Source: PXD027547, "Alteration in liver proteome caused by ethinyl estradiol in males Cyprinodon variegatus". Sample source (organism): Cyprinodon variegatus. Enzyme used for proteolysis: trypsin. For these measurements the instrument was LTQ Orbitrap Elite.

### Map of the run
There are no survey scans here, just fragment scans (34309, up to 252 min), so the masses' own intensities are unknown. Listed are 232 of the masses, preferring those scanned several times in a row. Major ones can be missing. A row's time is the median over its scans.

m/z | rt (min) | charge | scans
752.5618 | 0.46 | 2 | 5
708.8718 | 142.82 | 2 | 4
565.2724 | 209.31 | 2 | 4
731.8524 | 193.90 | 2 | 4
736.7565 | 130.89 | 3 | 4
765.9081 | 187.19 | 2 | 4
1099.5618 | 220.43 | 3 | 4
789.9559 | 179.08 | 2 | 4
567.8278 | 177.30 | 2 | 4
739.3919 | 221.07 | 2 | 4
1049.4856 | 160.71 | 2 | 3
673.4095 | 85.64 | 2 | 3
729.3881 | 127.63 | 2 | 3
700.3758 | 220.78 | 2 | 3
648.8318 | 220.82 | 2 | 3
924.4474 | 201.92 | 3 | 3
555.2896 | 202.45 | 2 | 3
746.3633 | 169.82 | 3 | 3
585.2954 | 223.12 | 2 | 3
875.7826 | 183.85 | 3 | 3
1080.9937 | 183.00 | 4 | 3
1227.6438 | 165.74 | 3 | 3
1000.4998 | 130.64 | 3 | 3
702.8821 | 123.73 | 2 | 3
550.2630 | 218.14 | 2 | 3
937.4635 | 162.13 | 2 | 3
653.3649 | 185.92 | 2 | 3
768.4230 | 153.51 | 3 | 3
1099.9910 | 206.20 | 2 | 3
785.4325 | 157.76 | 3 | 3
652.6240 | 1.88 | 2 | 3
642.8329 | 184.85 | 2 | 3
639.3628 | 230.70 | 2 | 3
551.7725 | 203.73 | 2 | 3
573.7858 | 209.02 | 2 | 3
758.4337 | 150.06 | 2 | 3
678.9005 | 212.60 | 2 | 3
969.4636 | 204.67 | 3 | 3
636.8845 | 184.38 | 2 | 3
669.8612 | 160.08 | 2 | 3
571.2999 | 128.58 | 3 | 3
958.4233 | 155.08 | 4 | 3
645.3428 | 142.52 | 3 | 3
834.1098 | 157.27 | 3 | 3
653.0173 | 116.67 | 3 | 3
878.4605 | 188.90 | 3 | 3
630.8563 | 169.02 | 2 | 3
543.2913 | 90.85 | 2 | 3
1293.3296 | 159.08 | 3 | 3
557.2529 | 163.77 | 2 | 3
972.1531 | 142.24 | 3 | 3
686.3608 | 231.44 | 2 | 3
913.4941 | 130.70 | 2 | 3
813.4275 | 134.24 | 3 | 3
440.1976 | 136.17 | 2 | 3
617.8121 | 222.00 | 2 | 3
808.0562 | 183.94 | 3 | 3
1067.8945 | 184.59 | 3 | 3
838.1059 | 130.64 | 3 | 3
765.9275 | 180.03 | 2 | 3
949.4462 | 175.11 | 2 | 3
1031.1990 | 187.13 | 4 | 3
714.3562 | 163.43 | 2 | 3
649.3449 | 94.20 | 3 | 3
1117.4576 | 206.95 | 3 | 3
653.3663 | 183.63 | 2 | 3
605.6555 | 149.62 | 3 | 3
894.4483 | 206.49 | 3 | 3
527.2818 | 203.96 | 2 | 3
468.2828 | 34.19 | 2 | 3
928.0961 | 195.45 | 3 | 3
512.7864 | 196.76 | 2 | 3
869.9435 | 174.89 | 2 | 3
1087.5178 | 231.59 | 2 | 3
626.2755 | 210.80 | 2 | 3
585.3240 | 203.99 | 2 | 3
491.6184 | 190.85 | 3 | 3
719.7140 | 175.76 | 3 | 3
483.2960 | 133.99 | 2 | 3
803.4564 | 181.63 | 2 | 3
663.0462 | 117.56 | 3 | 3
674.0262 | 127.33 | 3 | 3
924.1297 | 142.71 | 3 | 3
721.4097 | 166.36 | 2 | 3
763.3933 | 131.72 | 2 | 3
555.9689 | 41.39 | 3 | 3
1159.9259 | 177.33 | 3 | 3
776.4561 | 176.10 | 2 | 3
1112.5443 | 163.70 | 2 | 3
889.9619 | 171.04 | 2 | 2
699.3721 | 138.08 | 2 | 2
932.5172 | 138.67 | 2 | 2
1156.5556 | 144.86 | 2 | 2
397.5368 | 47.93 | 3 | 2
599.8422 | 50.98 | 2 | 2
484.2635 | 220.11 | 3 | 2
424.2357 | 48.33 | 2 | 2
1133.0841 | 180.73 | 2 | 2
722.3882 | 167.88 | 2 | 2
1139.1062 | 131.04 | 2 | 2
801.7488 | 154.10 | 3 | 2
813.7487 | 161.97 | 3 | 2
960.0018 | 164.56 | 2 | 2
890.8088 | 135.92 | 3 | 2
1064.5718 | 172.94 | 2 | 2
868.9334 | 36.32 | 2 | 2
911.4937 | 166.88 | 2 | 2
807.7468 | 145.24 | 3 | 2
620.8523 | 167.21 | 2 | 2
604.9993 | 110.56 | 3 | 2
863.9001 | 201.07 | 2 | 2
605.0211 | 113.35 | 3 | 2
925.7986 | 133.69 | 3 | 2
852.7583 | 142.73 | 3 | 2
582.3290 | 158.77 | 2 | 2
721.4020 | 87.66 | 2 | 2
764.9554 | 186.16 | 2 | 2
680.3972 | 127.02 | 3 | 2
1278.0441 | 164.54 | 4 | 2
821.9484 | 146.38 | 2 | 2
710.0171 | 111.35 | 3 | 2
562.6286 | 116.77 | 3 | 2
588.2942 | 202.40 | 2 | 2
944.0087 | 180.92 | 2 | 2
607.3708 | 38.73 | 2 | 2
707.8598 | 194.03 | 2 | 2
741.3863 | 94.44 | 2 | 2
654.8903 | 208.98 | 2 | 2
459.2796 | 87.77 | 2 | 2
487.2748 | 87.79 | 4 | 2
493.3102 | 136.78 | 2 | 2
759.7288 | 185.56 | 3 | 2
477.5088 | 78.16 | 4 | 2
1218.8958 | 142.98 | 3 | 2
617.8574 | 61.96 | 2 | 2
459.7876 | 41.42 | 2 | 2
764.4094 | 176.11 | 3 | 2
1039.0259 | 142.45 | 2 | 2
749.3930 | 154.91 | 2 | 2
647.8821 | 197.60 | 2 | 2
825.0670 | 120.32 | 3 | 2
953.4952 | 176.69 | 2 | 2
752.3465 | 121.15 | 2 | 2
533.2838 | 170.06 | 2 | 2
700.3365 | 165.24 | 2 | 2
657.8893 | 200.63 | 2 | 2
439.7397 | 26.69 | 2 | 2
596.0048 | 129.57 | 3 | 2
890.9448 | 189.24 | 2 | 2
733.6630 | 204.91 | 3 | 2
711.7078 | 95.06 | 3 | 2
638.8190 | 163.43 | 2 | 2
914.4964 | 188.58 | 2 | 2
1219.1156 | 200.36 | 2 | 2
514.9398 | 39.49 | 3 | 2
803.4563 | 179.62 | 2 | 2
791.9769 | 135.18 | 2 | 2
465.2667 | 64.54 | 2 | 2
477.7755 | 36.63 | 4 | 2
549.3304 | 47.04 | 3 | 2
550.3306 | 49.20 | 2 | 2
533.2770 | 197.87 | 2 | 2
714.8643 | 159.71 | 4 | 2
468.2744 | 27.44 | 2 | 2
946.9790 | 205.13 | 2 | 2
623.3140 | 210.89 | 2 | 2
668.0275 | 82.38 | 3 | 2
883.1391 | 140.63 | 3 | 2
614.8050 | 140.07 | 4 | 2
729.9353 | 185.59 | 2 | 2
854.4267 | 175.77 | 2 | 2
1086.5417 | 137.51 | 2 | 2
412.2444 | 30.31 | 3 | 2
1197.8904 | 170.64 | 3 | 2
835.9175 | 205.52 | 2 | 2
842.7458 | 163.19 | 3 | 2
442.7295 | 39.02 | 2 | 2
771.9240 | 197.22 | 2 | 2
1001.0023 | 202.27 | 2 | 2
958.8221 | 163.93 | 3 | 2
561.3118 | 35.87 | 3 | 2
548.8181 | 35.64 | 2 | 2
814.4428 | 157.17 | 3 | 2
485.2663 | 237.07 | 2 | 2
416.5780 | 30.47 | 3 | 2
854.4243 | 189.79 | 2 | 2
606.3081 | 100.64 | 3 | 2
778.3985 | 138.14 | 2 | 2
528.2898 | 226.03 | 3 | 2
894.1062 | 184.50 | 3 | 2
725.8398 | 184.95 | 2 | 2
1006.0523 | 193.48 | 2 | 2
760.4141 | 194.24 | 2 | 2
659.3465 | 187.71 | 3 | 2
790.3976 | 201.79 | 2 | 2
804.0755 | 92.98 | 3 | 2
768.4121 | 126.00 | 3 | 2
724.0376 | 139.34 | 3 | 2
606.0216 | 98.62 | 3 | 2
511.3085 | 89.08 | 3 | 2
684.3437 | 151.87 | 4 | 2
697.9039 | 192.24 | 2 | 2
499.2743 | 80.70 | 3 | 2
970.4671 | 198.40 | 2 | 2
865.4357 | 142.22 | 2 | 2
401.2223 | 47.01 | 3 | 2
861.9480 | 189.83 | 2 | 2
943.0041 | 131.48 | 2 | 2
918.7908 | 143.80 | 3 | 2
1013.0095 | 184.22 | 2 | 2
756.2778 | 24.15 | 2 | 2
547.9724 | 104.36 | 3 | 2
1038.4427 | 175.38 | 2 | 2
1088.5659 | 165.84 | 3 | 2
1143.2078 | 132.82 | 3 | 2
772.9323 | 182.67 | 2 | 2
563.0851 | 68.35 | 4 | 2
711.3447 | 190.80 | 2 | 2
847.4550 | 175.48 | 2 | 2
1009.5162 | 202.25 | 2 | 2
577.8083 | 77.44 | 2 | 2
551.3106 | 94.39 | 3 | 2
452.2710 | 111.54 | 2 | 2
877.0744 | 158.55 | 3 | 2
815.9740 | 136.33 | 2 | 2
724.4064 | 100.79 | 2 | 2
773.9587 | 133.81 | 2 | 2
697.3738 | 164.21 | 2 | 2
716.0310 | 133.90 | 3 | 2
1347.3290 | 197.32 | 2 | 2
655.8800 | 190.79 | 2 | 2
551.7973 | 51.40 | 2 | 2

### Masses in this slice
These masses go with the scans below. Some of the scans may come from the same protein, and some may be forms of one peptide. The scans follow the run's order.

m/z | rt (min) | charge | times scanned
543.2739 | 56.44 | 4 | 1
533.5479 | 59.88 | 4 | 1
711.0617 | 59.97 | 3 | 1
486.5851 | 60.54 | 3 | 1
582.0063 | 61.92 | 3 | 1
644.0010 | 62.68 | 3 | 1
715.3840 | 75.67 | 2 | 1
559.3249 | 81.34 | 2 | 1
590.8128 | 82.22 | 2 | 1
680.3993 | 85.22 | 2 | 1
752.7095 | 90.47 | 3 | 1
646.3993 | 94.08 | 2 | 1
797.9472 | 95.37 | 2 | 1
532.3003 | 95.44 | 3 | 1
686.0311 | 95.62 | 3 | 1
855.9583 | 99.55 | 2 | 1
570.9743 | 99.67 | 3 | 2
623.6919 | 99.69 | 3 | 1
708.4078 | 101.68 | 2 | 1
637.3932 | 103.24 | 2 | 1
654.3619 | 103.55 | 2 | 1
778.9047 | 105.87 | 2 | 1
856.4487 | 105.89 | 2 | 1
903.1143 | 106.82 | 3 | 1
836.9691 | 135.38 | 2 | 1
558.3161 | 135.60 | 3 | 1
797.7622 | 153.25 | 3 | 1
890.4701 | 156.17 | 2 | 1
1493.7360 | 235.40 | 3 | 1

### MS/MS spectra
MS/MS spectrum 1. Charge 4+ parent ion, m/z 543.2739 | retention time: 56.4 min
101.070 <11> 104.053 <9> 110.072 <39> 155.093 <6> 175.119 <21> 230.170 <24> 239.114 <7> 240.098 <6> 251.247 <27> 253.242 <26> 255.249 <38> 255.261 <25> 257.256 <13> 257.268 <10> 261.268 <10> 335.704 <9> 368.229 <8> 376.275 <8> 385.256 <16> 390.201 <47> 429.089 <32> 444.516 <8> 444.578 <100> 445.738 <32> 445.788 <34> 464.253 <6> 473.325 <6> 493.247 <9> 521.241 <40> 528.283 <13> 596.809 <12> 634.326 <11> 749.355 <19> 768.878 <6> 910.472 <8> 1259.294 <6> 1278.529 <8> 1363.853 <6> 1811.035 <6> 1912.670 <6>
Peptide candidates: {"(+229.16)-C(+57.02)MIDQTHQQEERPIR": "99%"}
From: Eukaryotic translation initiation factor 3 subunit K (EIF3K, A0A3Q2EEI8)
Annotation:
101.070: Imm-Q
104.053: Imm-M
110.072: Imm-H
175.119: y1
230.170: tag ion
335.704: y5++
368.229: y3-NH3
385.256: y3
390.201: b1
464.253: y7++
493.247: a2
521.241: b2
528.283: y8++
596.809: y9++
634.326: b3
749.355: b4
768.878: y12++
910.472: y7-NH3

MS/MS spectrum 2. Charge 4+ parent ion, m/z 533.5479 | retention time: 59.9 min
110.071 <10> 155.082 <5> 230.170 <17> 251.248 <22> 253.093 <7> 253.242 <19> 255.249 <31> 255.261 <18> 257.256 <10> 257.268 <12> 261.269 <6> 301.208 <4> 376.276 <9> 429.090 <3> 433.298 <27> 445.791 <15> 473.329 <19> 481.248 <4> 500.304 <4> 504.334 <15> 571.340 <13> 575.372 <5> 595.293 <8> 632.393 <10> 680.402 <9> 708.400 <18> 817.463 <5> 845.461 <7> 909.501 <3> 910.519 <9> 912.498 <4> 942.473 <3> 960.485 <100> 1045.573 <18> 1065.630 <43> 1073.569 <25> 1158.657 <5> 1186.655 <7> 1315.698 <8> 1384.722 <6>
Peptide candidates: {"(+229.16)-AAQAHHDIIESPGAAGK(+229.16)": "99%"}
From: Crystallin, zeta (quinone reductase) (A0A3Q2G0L5)
Annotation:
110.071: Imm-H
155.082: internal-PG
230.170: tag ion
253.093: internal-HD
301.208: b1
376.276: y1
433.298: y2
500.304: b3
504.334: y3
571.340: b4
575.372: y4
632.393: y5
680.402: a5
708.400: b5
817.463: a6
845.461: b6
942.473: b7-H2O
960.485: b7
1045.573: a8
1073.569: b8
1158.657: a9
1186.655: b9
1315.698: b10
1384.722: b11-H2O

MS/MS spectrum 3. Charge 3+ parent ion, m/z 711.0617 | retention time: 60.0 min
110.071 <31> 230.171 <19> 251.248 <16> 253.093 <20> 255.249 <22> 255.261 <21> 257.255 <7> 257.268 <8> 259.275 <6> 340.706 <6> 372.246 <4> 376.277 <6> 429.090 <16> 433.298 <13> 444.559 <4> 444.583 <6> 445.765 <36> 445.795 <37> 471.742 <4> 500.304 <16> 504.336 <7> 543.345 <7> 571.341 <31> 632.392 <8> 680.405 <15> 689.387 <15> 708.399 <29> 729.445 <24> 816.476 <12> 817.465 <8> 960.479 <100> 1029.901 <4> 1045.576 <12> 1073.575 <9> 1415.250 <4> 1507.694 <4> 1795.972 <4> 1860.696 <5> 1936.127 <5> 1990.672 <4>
The same neutral mass as scan 2, in a different charge state and at about the same time. Shared peaks include scan 2's b4, b5, b7, b8, y1, y2, y3 and y5.
Peptide candidates: {"(+229.16)-AAQAHHDIIESPGAAGK(+229.16)": "99%"}
From: Crystallin, zeta (quinone reductase) (A0A3Q2G0L5)
Annotation:
110.071: Imm-H
230.171: tag ion
253.093: internal-HD
372.246: b2
376.277: y1
433.298: y2
471.742: b7-H2O++
500.304: b3
504.336: y3
543.345: a4
571.341: b4
632.392: y5
680.405: a5
708.399: b5
729.445: y6
816.476: y7
960.479: b7
1045.576: a8
1073.575: b8

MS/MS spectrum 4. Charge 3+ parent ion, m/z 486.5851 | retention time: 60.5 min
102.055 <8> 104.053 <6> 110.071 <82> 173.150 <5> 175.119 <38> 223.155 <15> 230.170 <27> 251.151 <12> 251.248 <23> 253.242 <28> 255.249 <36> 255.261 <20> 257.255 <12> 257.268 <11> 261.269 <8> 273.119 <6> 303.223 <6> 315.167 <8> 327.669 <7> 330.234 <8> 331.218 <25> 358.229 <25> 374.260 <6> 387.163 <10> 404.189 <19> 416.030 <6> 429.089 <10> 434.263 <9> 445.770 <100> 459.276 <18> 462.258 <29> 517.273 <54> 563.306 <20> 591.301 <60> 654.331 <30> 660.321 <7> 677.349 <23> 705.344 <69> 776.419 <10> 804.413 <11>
Peptide candidates: {"(+229.16)-TMENVHLNDR": "99%"}
From: Chloride intracellular channel protein (A0A3Q2FUC2)
Annotation:
102.055: Imm-E
104.053: Imm-M
110.071: Imm-H
175.119: y1
223.155: internal-HL-CO
230.170: tag ion
251.151: internal-HL
273.119: y2-NH3
303.223: a1
327.669: y5++
331.218: b1
387.163: y3-NH3
404.189: y3
434.263: a2
462.258: b2
517.273: y4
563.306: a3
591.301: b3
654.331: y5
677.349: a4
705.344: b4
776.419: a5
804.413: b5

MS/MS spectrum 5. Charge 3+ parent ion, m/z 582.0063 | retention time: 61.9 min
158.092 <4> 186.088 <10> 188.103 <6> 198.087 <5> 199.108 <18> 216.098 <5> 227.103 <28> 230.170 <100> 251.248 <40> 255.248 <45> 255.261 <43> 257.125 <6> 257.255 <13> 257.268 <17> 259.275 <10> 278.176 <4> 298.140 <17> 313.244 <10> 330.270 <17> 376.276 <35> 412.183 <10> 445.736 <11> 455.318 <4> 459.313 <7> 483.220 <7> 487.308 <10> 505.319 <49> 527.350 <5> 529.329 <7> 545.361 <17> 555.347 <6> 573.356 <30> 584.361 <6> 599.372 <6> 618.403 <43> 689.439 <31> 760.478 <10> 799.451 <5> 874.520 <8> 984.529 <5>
Peptide candidates: {"NTK(+229.16)PEANAALEK(+229.16)": "99%"}
From: Chloride intracellular channel protein (A0A3Q2FUC2)
Annotation:
188.103: a2
198.087: b2-H2O
216.098: b2
230.170: tag ion
257.125: internal-ANA
278.176: b3-H2O++
298.140: internal-PEA
376.276: y1
412.183: internal-PEAN
483.220: internal-PEANA
487.308: y2-H2O
505.319: y2
545.361: a3
555.347: b3-H2O
573.356: b3
584.361: internal-K(+229.16)PE
618.403: y3
689.439: y4
760.478: y5
799.451: b5
874.520: y6
984.529: b7

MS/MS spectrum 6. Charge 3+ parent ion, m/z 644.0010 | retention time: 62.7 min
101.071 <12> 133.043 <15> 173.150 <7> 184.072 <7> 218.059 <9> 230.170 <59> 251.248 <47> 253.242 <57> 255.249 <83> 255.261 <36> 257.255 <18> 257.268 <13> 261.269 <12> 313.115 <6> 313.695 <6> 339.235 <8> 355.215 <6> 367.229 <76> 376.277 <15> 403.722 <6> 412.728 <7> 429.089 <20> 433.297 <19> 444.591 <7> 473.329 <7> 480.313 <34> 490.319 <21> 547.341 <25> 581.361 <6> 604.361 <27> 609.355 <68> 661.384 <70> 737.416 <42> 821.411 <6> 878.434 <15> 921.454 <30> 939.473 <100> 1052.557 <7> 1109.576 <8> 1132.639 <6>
Peptide candidates: {"(+229.16)-HIEQSDLGC(+57.02)GGGGGK(+229.16)": "99%"}
From: Alpha-2-macroglobulin bait region domain-containing protein (A0A3Q2CIB5)
Annotation:
101.071: Imm-Q
133.043: Imm-C(cam)
218.059: internal-GC(+57.02)
230.170: tag ion
339.235: a1
367.229: b1
376.277: y1
403.722: b5-H2O++
412.728: b5++
433.297: y2
480.313: b2
490.319: y3
547.341: y4
581.361: a3
604.361: y5
609.355: b3
661.384: y6
737.416: b4
821.411: y7
878.434: y8
921.454: b6-H2O
939.473: b6
1052.557: b7
1109.576: b8

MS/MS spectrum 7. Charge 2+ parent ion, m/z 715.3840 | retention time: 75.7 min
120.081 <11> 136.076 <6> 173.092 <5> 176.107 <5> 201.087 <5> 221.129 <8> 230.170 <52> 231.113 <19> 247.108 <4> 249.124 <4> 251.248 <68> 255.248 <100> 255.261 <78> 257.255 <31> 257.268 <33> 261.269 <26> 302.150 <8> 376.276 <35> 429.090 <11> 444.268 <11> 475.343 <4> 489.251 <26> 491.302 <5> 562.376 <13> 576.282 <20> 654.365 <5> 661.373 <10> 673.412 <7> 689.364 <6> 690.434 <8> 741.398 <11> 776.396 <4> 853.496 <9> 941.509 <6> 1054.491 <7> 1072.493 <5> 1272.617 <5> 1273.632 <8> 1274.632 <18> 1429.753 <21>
Peptide candidates: {"(+229.16)-GSDSISYDK(+229.16)": "99%"}
From: Alpha-adducin (A0A3Q2DJQ1)
Annotation:
136.076: Imm-Y
230.170: tag ion
376.276: y1
489.251: b3
491.302: y2
576.282: b4
654.365: y3
661.373: a5
689.364: b5
741.398: y4
776.396: b6
941.509: y6
1054.491: b8
1429.753: prec

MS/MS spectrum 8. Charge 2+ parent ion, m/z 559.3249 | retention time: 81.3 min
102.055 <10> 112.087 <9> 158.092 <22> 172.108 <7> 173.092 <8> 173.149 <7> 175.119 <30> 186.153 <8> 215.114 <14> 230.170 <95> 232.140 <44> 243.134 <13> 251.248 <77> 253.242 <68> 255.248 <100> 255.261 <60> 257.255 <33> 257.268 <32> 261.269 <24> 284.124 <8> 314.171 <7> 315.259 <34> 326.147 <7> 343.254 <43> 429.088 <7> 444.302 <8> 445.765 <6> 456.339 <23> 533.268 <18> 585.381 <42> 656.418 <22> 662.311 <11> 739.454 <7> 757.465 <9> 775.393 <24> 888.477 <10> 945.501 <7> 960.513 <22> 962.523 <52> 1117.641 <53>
Peptide candidates: {"(+229.16)-ILEATEGR": "99%"}
From: Crystallin, zeta (quinone reductase) (A0A3Q2G0L5)
Annotation:
102.055: Imm-E
112.087: Imm-R-NH3
158.092: y1-NH3
175.119: y1
215.114: y2-NH3
230.170: tag ion
232.140: y2
314.171: internal-LEA
315.259: a1
343.254: b1
456.339: b2
533.268: y5
585.381: b3
656.418: b4
662.311: y6
739.454: b5-H2O
757.465: b5
775.393: y7
1117.641: prec

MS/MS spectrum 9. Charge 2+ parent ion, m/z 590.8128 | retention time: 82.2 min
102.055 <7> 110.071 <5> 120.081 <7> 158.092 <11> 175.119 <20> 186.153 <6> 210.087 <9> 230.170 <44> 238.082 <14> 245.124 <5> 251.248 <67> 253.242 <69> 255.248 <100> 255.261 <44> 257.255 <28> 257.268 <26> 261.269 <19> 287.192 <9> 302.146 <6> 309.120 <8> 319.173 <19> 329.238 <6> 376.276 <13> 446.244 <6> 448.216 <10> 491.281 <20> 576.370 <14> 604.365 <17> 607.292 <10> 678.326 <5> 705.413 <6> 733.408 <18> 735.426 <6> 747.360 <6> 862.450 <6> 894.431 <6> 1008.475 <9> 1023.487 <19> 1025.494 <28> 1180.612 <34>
Peptide candidates: {"(+229.16)-GFGLEEGSR": "99%"}
From: RNA-binding protein 8A (A0A3Q2DF62)
Annotation:
102.055: Imm-E
120.081: Imm-F
158.092: y1-NH3
175.119: y1
230.170: tag ion
245.124: y2-NH3
287.192: b1
302.146: y3-NH3
319.173: y3
448.216: y4
491.281: b3
576.370: a4
604.365: b4
705.413: a5
733.408: b5
747.360: y7
862.450: b6
894.431: y8
1180.612: prec

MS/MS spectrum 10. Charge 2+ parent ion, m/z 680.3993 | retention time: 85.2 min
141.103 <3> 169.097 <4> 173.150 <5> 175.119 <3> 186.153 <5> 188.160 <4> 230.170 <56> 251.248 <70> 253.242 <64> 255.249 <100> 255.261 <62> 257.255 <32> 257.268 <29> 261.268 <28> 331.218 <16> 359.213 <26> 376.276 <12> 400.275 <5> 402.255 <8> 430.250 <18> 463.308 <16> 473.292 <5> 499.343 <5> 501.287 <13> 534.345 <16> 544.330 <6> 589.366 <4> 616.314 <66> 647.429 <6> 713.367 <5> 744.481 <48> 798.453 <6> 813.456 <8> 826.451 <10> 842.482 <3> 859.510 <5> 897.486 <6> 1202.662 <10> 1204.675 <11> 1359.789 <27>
Peptide candidates: {"(+229.16)-EAADPLASK(+229.16)": "99%"}
From: Coatomer subunit beta (A0A3Q2DQT9)
Annotation:
230.170: tag ion
331.218: a1
359.213: b1
376.276: y1
402.255: a2
430.250: b2
463.308: y2
473.292: a3
501.287: b3
534.345: y3
616.314: b4
647.429: y4
713.367: b5
744.481: y5
798.453: a6
826.451: b6
842.482: y6-NH3
859.510: y6
897.486: b7
1359.789: prec

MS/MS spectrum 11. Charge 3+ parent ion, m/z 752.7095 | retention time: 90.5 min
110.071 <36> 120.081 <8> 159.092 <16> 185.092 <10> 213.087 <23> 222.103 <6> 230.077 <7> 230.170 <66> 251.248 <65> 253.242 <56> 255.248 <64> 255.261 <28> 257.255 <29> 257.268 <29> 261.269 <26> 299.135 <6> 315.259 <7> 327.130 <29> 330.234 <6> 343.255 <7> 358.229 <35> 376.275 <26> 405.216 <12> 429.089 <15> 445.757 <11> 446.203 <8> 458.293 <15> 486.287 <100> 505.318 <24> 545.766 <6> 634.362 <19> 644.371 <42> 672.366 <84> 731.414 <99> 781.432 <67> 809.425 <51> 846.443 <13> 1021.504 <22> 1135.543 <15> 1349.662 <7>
Peptide candidates: {"(+229.16)-QQWHPDNFQDPEEK(+229.16)": "99%"}
From: DnaJ homolog subfamily C member 3 (A0A3Q2DER9)
Annotation:
110.071: Imm-H
120.081: Imm-F
159.092: Imm-W
185.092: internal-PD-CO
213.087: internal-PD
230.077: internal-DN
230.170: tag ion
327.130: internal-PDN
330.234: a1
358.229: b1
376.275: y1
405.216: b4++
458.293: a2
486.287: b2
505.318: y2
634.362: y3
644.371: a3
672.366: b3
731.414: y4
781.432: a4
809.425: b4
846.443: y5
1021.504: b6
1135.543: b7

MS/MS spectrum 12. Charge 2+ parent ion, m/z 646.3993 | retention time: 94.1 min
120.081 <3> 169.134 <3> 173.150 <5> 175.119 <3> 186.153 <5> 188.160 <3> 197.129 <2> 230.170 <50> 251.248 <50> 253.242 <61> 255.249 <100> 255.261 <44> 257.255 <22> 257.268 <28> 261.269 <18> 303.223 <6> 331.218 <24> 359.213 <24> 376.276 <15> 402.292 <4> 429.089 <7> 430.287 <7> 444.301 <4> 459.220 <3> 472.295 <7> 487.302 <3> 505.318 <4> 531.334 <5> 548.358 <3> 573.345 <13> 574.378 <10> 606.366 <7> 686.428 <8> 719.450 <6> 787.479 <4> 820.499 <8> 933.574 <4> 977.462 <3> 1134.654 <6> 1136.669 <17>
Peptide candidates: {"(+229.16)-EITLTEK(+229.16)": "95%"}
From: Scavenger receptor class B, member 2a (A0A3Q2E7Y1)
Annotation:
230.170: tag ion
331.218: a1
359.213: b1
376.276: y1
444.301: a2
472.295: b2
505.318: y2
573.345: b3
606.366: y3
686.428: b4
719.450: y4
787.479: b5
820.499: y5
933.574: y6

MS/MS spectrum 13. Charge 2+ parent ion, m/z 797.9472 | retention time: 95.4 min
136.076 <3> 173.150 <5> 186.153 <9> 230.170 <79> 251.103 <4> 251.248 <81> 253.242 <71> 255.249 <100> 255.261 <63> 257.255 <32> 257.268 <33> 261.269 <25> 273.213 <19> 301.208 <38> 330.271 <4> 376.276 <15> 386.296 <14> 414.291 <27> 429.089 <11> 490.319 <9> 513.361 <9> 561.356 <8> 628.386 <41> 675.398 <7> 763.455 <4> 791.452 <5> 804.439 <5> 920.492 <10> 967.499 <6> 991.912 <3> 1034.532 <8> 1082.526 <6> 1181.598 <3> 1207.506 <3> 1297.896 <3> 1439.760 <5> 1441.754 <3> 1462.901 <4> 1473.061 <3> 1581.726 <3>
Peptide candidates: {"(+229.16)-ALVDYENANK(+229.16)": "99%"}
From: Sorting nexin 6 (A0A3Q2FMF5)
Annotation:
136.076: Imm-Y
230.170: tag ion
273.213: a1
301.208: b1
376.276: y1
386.296: a2
414.291: b2
490.319: y2
513.361: b3
561.356: y3
628.386: b4
675.398: y4
763.455: a5
791.452: b5
804.439: y5
920.492: b6
967.499: y6
1034.532: b7
1082.526: y7
1181.598: y8

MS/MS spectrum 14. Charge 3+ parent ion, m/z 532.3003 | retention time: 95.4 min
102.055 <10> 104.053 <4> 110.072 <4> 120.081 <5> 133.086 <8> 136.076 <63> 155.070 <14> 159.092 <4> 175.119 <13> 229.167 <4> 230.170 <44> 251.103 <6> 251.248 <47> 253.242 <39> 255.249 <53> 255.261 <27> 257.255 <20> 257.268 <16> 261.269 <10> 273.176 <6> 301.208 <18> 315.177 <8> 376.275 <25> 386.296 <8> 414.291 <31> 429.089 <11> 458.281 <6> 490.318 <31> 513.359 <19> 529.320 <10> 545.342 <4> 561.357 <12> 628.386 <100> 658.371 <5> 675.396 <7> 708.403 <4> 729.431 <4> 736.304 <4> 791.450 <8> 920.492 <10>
Same neutral mass as scan 13, in a different charge state and at about the same time. Shared peaks include scan 13's b3, b4, b5, b6, y1, y2, y3 and y4.
Peptide candidates: {"(+229.16)-ALVDYENANK(+229.16)": "99%"}
From: Sorting nexin 6 (A0A3Q2FMF5)
Annotation:
102.055: Imm-E
136.076: Imm-Y
230.170: tag ion
301.208: b1
376.275: y1
386.296: a2
414.291: b2
490.318: y2
513.359: b3
561.357: y3
628.386: b4
658.371: y4-NH3
675.396: y4
791.450: b5
920.492: b6

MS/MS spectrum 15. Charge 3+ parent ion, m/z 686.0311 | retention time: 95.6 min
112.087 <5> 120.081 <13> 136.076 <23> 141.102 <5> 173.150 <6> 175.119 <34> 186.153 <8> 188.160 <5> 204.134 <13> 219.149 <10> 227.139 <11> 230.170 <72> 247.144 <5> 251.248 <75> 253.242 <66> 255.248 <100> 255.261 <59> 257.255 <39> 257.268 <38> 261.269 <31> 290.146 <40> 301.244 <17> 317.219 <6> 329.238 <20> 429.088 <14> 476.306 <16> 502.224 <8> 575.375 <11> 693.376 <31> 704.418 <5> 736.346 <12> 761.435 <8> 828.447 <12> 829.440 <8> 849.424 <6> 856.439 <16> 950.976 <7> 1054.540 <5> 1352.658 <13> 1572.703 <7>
Peptide candidates: {"(+229.16)-VFVEGYESGK(+229.16)PDDR": "99%"}
From: Tyrosine--tRNA ligase (A0A3Q2FZ91)
Annotation:
112.087: Imm-R-NH3
120.081: Imm-F
136.076: Imm-Y
175.119: y1
230.170: tag ion
290.146: y2
301.244: a1
329.238: b1
476.306: b2
502.224: y4
575.375: b3
704.418: b4
761.435: b5
1352.658: y10

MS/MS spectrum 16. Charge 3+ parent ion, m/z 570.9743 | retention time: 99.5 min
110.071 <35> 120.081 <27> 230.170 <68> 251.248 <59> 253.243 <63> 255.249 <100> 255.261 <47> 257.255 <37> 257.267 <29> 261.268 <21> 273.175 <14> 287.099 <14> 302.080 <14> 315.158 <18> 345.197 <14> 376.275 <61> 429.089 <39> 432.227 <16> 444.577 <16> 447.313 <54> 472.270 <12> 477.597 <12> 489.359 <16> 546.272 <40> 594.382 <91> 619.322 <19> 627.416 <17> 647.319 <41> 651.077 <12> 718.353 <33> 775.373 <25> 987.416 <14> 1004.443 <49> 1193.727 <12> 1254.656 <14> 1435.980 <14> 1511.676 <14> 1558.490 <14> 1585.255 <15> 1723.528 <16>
Peptide candidates: {"(+229.16)-DSNTAGNDIFAK(+229.16)": "99%"}
From: Chloride intracellular channel protein (A0A3Q2FUC2)
Annotation:
120.081: Imm-F
230.170: tag ion
287.099: internal-GND
345.197: b1
376.275: y1
432.227: b2
447.313: y2
546.272: b3
594.382: y3
619.322: a4
647.319: b4
718.353: b5
775.373: b6
987.416: b8-NH3
1004.443: b8

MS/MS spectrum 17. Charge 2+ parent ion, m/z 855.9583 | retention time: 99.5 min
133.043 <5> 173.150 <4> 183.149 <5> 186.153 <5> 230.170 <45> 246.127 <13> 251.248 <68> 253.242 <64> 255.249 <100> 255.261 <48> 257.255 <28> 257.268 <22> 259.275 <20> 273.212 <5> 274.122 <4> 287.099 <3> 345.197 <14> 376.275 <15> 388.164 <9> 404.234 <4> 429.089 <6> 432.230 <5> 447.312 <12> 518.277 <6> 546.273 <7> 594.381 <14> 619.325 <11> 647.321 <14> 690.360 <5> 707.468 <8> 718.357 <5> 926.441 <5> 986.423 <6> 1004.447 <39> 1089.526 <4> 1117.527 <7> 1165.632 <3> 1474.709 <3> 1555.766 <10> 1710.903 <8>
The same neutral mass as scan 16, in a different charge state and at about the same time. Recurring here: that scan's b2, b3, b4, b5, b8, y1, y2 and y3.
Peptide candidates: {"(+229.16)-DSNTAGNDIFAK(+229.16)": "99%"}
From: Chloride intracellular channel protein (A0A3Q2FUC2)
Annotation:
230.170: tag ion
287.099: internal-GND
345.197: b1
376.275: y1
404.234: a2
432.230: b2
447.312: y2
518.277: a3
546.273: b3
594.381: y3
619.325: a4
647.321: b4
690.360: a5
707.468: y4
718.357: b5
1004.447: b8
1117.527: b9
1165.632: y9
1710.903: prec

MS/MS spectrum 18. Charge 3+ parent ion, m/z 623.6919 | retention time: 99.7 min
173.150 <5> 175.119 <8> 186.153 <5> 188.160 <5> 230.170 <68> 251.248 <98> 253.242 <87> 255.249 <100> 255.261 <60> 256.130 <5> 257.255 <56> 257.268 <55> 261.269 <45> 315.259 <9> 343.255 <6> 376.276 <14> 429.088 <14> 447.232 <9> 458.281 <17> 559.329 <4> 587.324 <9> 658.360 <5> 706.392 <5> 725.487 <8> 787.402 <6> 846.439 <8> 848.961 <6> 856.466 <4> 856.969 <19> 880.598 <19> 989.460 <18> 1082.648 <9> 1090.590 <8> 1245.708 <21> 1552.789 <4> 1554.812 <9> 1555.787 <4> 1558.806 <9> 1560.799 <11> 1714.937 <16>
Peptide candidates: {"(+229.16)-LDEAESDFK(+229.16)K(+229.16)": "90%"}
From: DnaJ homolog subfamily C member 3 (A0A3Q2DER9)
Annotation:
230.170: tag ion
315.259: a1
343.255: b1
376.276: y1
458.281: b2
559.329: a3
587.324: b3
658.360: b4
706.392: y8++
787.402: b5
880.598: y3
989.460: b7

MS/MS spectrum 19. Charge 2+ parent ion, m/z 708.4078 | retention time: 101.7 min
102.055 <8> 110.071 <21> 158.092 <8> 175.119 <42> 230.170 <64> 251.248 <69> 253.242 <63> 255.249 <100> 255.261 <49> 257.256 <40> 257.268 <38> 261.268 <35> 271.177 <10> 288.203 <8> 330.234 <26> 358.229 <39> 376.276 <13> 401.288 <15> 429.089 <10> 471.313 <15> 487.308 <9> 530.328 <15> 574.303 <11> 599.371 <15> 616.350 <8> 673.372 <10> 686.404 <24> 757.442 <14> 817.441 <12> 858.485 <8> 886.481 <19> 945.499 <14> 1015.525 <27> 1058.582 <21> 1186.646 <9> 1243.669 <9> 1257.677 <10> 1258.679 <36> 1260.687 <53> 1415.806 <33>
Peptide candidates: {"(+229.16)-QIQSAEELIR": "99%"}
From: DnaJ homolog subfamily C member 3 (A0A3Q2DER9)
Annotation:
102.055: Imm-E
158.092: y1-NH3
175.119: y1
230.170: tag ion
271.177: y2-NH3
288.203: y2
330.234: a1
358.229: b1
401.288: y3
471.313: b2
530.328: y4
599.371: b3
686.404: b4
757.442: b5
817.441: y7
858.485: a6
886.481: b6
945.499: y8
1015.525: b7
1058.582: y9
1415.806: prec

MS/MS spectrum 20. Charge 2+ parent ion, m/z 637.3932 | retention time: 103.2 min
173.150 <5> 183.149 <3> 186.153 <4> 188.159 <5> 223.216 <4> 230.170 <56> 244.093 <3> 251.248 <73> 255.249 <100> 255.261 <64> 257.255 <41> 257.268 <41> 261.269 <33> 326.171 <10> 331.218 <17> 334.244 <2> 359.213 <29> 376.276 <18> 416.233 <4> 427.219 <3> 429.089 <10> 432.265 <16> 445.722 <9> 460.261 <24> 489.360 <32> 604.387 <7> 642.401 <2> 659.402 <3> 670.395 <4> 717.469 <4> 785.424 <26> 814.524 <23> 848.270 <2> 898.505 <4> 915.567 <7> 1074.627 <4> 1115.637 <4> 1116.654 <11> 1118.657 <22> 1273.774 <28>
Peptide candidates: {"(+229.16)-ETPLDLK(+229.16)": "99%"}
From: Chitobiosyldiphosphodolichol beta-mannosyltransferase (A0A3Q2CF49)
Annotation:
230.170: tag ion
326.171: internal-PLD
331.218: a1
359.213: b1
376.276: y1
427.219: internal-TPLD
432.265: a2
460.261: b2
489.360: y2
604.387: y3
642.401: a4
670.395: b4
717.469: y4
785.424: b5
814.524: y5
898.505: b6
915.567: y6
1273.774: prec

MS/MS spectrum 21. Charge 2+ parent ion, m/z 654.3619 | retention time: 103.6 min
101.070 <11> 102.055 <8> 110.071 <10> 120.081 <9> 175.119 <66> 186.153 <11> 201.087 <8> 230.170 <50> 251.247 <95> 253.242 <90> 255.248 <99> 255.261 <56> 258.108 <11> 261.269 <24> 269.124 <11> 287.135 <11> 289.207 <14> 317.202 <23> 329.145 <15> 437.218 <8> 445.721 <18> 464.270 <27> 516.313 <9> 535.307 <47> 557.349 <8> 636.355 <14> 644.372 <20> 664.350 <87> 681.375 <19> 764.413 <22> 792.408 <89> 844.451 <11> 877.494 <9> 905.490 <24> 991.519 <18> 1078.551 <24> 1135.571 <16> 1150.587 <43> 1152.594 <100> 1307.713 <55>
Peptide candidates: {"(+229.16)-SFAEQLVER": "99%"}
From: Cytochrome P450 family 8 subfamily B member 1, tandem duplicate 2 (A0A3Q2ECB1)
Annotation:
101.070: Imm-Q
102.055: Imm-E
120.081: Imm-F
175.119: y1
230.170: tag ion
287.135: y2-NH3
289.207: a1
317.202: b1
329.145: internal-AEQ
464.270: b2
516.313: y4
535.307: b3
636.355: a4
644.372: y5
664.350: b4
764.413: a5
792.408: b5
844.451: y7
877.494: a6
905.490: b6
991.519: y8
1307.713: prec

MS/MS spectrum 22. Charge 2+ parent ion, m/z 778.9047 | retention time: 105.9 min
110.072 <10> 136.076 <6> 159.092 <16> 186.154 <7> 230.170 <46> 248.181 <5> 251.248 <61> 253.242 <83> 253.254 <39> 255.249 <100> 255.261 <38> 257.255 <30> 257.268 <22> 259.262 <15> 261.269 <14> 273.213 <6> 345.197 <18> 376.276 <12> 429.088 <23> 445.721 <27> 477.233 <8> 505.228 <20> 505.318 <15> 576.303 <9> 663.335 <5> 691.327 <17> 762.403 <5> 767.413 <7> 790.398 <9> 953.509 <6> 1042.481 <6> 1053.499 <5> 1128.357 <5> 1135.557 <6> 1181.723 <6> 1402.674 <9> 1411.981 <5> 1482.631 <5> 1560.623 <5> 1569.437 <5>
Peptide candidates: {"(+229.16)-DC(+57.02)VSVFDEK(+229.16)": "99%"}
From: Beta-microseminoprotein (A0A3Q2CTC4)
Annotation:
230.170: tag ion
345.197: b1
376.276: y1
477.233: a2
505.228: b2
505.318: y2
576.303: a3
663.335: a4
691.327: b4
762.403: a5
767.413: y4
790.398: b5
953.509: y6

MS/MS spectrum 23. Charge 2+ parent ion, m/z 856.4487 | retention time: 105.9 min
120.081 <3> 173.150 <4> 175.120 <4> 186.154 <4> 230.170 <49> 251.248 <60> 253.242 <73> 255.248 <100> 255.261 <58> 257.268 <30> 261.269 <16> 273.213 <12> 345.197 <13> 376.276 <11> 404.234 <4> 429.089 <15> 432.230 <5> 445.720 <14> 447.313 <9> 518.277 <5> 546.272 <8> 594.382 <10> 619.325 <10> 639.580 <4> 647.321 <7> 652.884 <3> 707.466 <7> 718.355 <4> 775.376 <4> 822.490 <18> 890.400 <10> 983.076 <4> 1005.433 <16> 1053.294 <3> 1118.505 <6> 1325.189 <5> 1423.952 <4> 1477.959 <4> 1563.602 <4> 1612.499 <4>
Compared with scan 17, this peptide measures about 0.98 Da heavier. The peaks in common include that scan's b2, b3, b4, b5, y1, y2, y3 and y4. Moved by the same mass: scan 17's b8 to 1005.433.
Peptide candidates: {"(+229.16)-DSNTAGN(+0.98)DIFAK(+229.16)": "99%"}
From: Chloride intracellular channel protein (A0A3Q2FUC2)
Annotation:
120.081: Imm-F
230.170: tag ion
345.197: b1
376.276: y1
404.234: a2
432.230: b2
447.313: y2
518.277: a3
546.272: b3
594.382: y3
619.325: a4
647.321: b4
707.466: y4
718.355: b5
775.376: b6
822.490: y5
890.400: b7
1005.433: b8

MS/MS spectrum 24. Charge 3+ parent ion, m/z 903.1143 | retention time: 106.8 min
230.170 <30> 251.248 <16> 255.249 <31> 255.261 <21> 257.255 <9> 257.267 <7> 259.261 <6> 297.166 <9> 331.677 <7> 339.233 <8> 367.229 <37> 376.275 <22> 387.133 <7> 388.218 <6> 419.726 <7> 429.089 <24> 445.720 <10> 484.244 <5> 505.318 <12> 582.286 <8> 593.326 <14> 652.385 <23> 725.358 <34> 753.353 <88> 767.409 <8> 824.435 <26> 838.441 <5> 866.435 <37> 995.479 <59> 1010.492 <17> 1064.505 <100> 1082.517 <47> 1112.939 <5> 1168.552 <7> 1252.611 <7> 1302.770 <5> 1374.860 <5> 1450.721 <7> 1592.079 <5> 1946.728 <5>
Peptide candidates: {"(+229.16)-HPEC(+57.02)LESVAVSTGTGEGDFEK(+229.16)": "99%"}
From: GMP reductase (GMPR, A0A3Q2DZ84)
Annotation:
230.170: tag ion
297.166: b3++
339.233: a1
367.229: b1
376.275: y1
387.133: internal-PEC(+57.02)
505.318: y2
582.286: b8-H2O++
593.326: b3
652.385: y3
725.358: a4
753.353: b4
767.409: y4
824.435: y5
838.441: a5
866.435: b5
995.479: b6
1010.492: y7
1064.505: b7-H2O
1082.517: b7
1168.552: y9
1252.611: b9

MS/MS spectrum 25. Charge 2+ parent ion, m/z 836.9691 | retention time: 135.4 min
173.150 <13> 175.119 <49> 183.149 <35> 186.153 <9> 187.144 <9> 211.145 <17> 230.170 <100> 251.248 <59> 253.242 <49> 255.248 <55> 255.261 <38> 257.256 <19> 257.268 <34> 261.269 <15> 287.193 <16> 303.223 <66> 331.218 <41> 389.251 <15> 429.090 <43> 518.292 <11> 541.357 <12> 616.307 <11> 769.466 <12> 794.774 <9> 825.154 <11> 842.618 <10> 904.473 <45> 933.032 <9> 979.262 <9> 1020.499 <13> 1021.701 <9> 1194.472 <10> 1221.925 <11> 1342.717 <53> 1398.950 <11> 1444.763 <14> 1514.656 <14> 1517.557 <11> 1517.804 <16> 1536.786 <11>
Peptide candidates: {"(+229.16)-TPILDSAVEETLR": "99%"}
From: Cytochrome P450 family 8 subfamily B member 1, tandem duplicate 2 (A0A3Q2ECB1)
Annotation:
175.119: y1
230.170: tag ion
303.223: a1
331.218: b1
389.251: y3
518.292: y4
541.357: b3
769.466: b5
904.473: y8
1342.717: y12

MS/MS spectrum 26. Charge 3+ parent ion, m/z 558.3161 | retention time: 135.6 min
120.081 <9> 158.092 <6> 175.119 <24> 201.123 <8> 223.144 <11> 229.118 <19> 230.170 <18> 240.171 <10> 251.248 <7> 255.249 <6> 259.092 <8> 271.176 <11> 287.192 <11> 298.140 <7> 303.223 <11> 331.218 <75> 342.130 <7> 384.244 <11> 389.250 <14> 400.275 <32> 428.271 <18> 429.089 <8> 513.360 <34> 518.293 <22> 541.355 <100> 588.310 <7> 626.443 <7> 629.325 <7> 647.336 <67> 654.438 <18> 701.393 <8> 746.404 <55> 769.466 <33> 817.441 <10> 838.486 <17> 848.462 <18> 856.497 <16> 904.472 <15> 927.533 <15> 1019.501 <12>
The same neutral mass as scan 25, at another charge and at about the same time. The peaks in common include scan 25's b1, b3, b5, y1, y3, y4 and y8.
Peptide candidates: {"(+229.16)-TPILDSAVEETLR": "99%"}
From: Cytochrome P450 family 8 subfamily B member 1, tandem duplicate 2 (A0A3Q2ECB1)
Annotation:
158.092: y1-NH3
175.119: y1
201.123: internal-LD-CO
229.118: internal-LD
230.170: tag ion
259.092: internal-EE
271.176: y2-NH3
303.223: a1
331.218: b1
389.250: y3
400.275: a2
428.271: b2
513.360: a3
518.293: y4
541.355: b3
626.443: a4
629.325: y5-H2O
647.336: y5
654.438: b4
746.404: y6
769.466: b5
817.441: y7
838.486: b6-H2O
856.497: b6
904.472: y8
927.533: b7
1019.501: y9

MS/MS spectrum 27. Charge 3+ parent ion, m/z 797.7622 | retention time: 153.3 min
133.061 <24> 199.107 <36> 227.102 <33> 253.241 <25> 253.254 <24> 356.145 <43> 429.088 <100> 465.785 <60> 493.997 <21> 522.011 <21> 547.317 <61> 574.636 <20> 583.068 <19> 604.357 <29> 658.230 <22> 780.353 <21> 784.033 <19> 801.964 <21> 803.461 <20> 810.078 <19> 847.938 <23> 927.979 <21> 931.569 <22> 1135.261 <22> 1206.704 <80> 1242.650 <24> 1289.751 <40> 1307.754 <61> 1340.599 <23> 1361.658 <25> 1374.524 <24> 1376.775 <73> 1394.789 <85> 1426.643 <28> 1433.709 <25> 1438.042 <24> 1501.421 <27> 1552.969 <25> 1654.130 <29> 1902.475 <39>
Peptide candidates: {"(+229.16)-K(+229.16)LDDYLTSPLPEEIDAN": "85%"}
From: Chloride intracellular channel protein (A0A3Q2FUC2)
Annotation:
133.061: y1
356.145: internal-PEE
465.785: b4++
547.317: b5++
1206.704: b6
1289.751: b7-H2O
1307.754: b7
1376.775: b8-H2O
1394.789: b8

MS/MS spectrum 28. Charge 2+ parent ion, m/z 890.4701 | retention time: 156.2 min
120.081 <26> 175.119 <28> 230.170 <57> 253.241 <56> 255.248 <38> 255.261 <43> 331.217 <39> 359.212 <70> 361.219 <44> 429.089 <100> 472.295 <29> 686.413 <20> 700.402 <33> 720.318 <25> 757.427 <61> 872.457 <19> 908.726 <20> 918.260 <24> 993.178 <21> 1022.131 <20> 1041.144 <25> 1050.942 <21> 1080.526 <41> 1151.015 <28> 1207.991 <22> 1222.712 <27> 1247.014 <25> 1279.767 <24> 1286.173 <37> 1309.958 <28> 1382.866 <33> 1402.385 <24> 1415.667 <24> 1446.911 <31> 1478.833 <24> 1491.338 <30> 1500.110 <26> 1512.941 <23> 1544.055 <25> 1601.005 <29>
Peptide candidates: {"(+229.16)-ELIDGITGFEDSVR": "90%"}
From: Eukaryotic translation initiation factor 3 subunit K (EIF3K, A0A3Q2EEI8)
Annotation:
120.081: Imm-F
175.119: y1
230.170: tag ion
331.217: a1
359.212: b1
361.219: y3
472.295: b2
700.402: b4
757.427: b5
1080.526: y10

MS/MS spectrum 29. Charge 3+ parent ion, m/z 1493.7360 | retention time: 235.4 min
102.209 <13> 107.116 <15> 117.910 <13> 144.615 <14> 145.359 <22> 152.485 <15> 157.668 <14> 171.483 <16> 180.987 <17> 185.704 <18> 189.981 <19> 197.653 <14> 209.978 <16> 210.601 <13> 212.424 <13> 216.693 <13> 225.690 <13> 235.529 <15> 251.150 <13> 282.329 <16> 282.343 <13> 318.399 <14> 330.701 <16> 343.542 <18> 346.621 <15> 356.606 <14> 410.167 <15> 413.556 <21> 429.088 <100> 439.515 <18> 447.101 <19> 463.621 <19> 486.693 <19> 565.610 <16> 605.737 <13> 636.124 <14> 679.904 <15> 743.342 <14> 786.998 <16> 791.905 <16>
Peptide candidates: none found

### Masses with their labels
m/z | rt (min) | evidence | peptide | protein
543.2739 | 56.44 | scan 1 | (+229.16)-C(+57.02)MIDQTHQQEERPIR | EIF3K
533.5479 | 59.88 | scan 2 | (+229.16)-AAQAHHDIIESPGAAGK(+229.16) | Crystallin, zeta (quinone reductase) (A0A3Q2G0L5)
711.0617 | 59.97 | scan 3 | (+229.16)-AAQAHHDIIESPGAAGK(+229.16) | Crystallin, zeta (quinone reductase) (A0A3Q2G0L5)
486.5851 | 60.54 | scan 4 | (+229.16)-TMENVHLNDR | Chloride intracellular channel protein (A0A3Q2FUC2)
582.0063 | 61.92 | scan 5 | NTK(+229.16)PEANAALEK(+229.16) | Chloride intracellular channel protein (A0A3Q2FUC2)
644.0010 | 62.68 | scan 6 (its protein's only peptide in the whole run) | (+229.16)-HIEQSDLGC(+57.02)GGGGGK(+229.16) | Alpha-2-macroglobulin bait region domain-containing protein (A0A3Q2CIB5) (rests on one peptide)
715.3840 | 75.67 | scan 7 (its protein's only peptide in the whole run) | (+229.16)-GSDSISYDK(+229.16) | Alpha-adducin (A0A3Q2DJQ1) (rests on one peptide)
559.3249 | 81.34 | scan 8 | (+229.16)-ILEATEGR | Crystallin, zeta (quinone reductase) (A0A3Q2G0L5)
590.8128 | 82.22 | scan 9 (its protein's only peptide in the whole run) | (+229.16)-GFGLEEGSR | RNA-binding protein 8A (A0A3Q2DF62) (rests on one peptide)
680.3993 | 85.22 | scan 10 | (+229.16)-EAADPLASK(+229.16) | Coatomer subunit beta (A0A3Q2DQT9)
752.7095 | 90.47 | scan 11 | (+229.16)-QQWHPDNFQDPEEK(+229.16) | DnaJ homolog subfamily C member 3 (A0A3Q2DER9)
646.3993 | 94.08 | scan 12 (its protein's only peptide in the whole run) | (+229.16)-EITLTEK(+229.16) | Scavenger receptor class B, member 2a (A0A3Q2E7Y1) (rests on one peptide)
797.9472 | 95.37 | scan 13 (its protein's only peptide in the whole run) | (+229.16)-ALVDYENANK(+229.16) | Sorting nexin 6 (A0A3Q2FMF5) (rests on one peptide)
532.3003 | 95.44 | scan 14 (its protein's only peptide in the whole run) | (+229.16)-ALVDYENANK(+229.16) | Sorting nexin 6 (A0A3Q2FMF5) (rests on one peptide)
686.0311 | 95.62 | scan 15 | (+229.16)-VFVEGYESGK(+229.16)PDDR | Tyrosine--tRNA ligase (A0A3Q2FZ91)
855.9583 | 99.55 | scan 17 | (+229.16)-DSNTAGNDIFAK(+229.16) | Chloride intracellular channel protein (A0A3Q2FUC2)
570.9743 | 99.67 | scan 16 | (+229.16)-DSNTAGNDIFAK(+229.16) | Chloride intracellular channel protein (A0A3Q2FUC2)
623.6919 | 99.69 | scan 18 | (+229.16)-LDEAESDFK(+229.16)K(+229.16) | DnaJ homolog subfamily C member 3 (A0A3Q2DER9)
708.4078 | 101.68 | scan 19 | (+229.16)-QIQSAEELIR | DnaJ homolog subfamily C member 3 (A0A3Q2DER9)
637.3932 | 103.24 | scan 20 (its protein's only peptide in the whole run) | (+229.16)-ETPLDLK(+229.16) | Chitobiosyldiphosphodolichol beta-mannosyltransferase (A0A3Q2CF49) (rests on one peptide)
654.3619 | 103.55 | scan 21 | (+229.16)-SFAEQLVER | Cytochrome P450 family 8 subfamily B member 1, tandem duplicate 2 (A0A3Q2ECB1)
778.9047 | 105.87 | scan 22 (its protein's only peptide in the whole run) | (+229.16)-DC(+57.02)VSVFDEK(+229.16) | Beta-microseminoprotein (A0A3Q2CTC4) (rests on one peptide)
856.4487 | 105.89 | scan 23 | (+229.16)-DSNTAGN(+0.98)DIFAK(+229.16) | Chloride intracellular channel protein (A0A3Q2FUC2)
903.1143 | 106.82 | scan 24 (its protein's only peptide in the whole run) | (+229.16)-HPEC(+57.02)LESVAVSTGTGEGDFEK(+229.16) | GMPR (rests on one peptide)
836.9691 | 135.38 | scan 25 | (+229.16)-TPILDSAVEETLR | Cytochrome P450 family 8 subfamily B member 1, tandem duplicate 2 (A0A3Q2ECB1)
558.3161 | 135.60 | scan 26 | (+229.16)-TPILDSAVEETLR | Cytochrome P450 family 8 subfamily B member 1, tandem duplicate 2 (A0A3Q2ECB1)
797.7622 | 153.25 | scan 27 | (+229.16)-K(+229.16)LDDYLTSPLPEEIDAN | Chloride intracellular channel protein (A0A3Q2FUC2)
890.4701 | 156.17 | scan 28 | (+229.16)-ELIDGITGFEDSVR | EIF3K
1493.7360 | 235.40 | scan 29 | unlabelled | -

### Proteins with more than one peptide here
- Scans 1 and 28: 2 peptides of Eukaryotic translation initiation factor 3 subunit K (EIF3K, A0A3Q2EEI8). These scans cover residues 88-102 and 128-141 of its 220 residues.
- Scans 2, 3 and 8: 2 peptides of Crystallin, zeta (quinone reductase) (A0A3Q2G0L5). These scans cover residues 208-215 and 307-323 of its 328 residues.
- Scans 4, 5, 16, 17, 23 and 27: 4 peptides of Chloride intracellular channel protein (A0A3Q2FUC2). These scans cover residues 164-173, 279-290, 297-308 and 316-332 of its 419 residues.
- Scans 11, 18 and 19: 3 peptides of DnaJ homolog subfamily C member 3 (A0A3Q2DER9). These scans cover residues 81-90, 231-240 and 379-392 of its 462 residues.
- Scans 21, 25 and 26: 2 peptides of Cytochrome P450 family 8 subfamily B member 1, tandem duplicate 2 (A0A3Q2ECB1). These scans cover residues 110-118 and 358-370 of its 520 residues.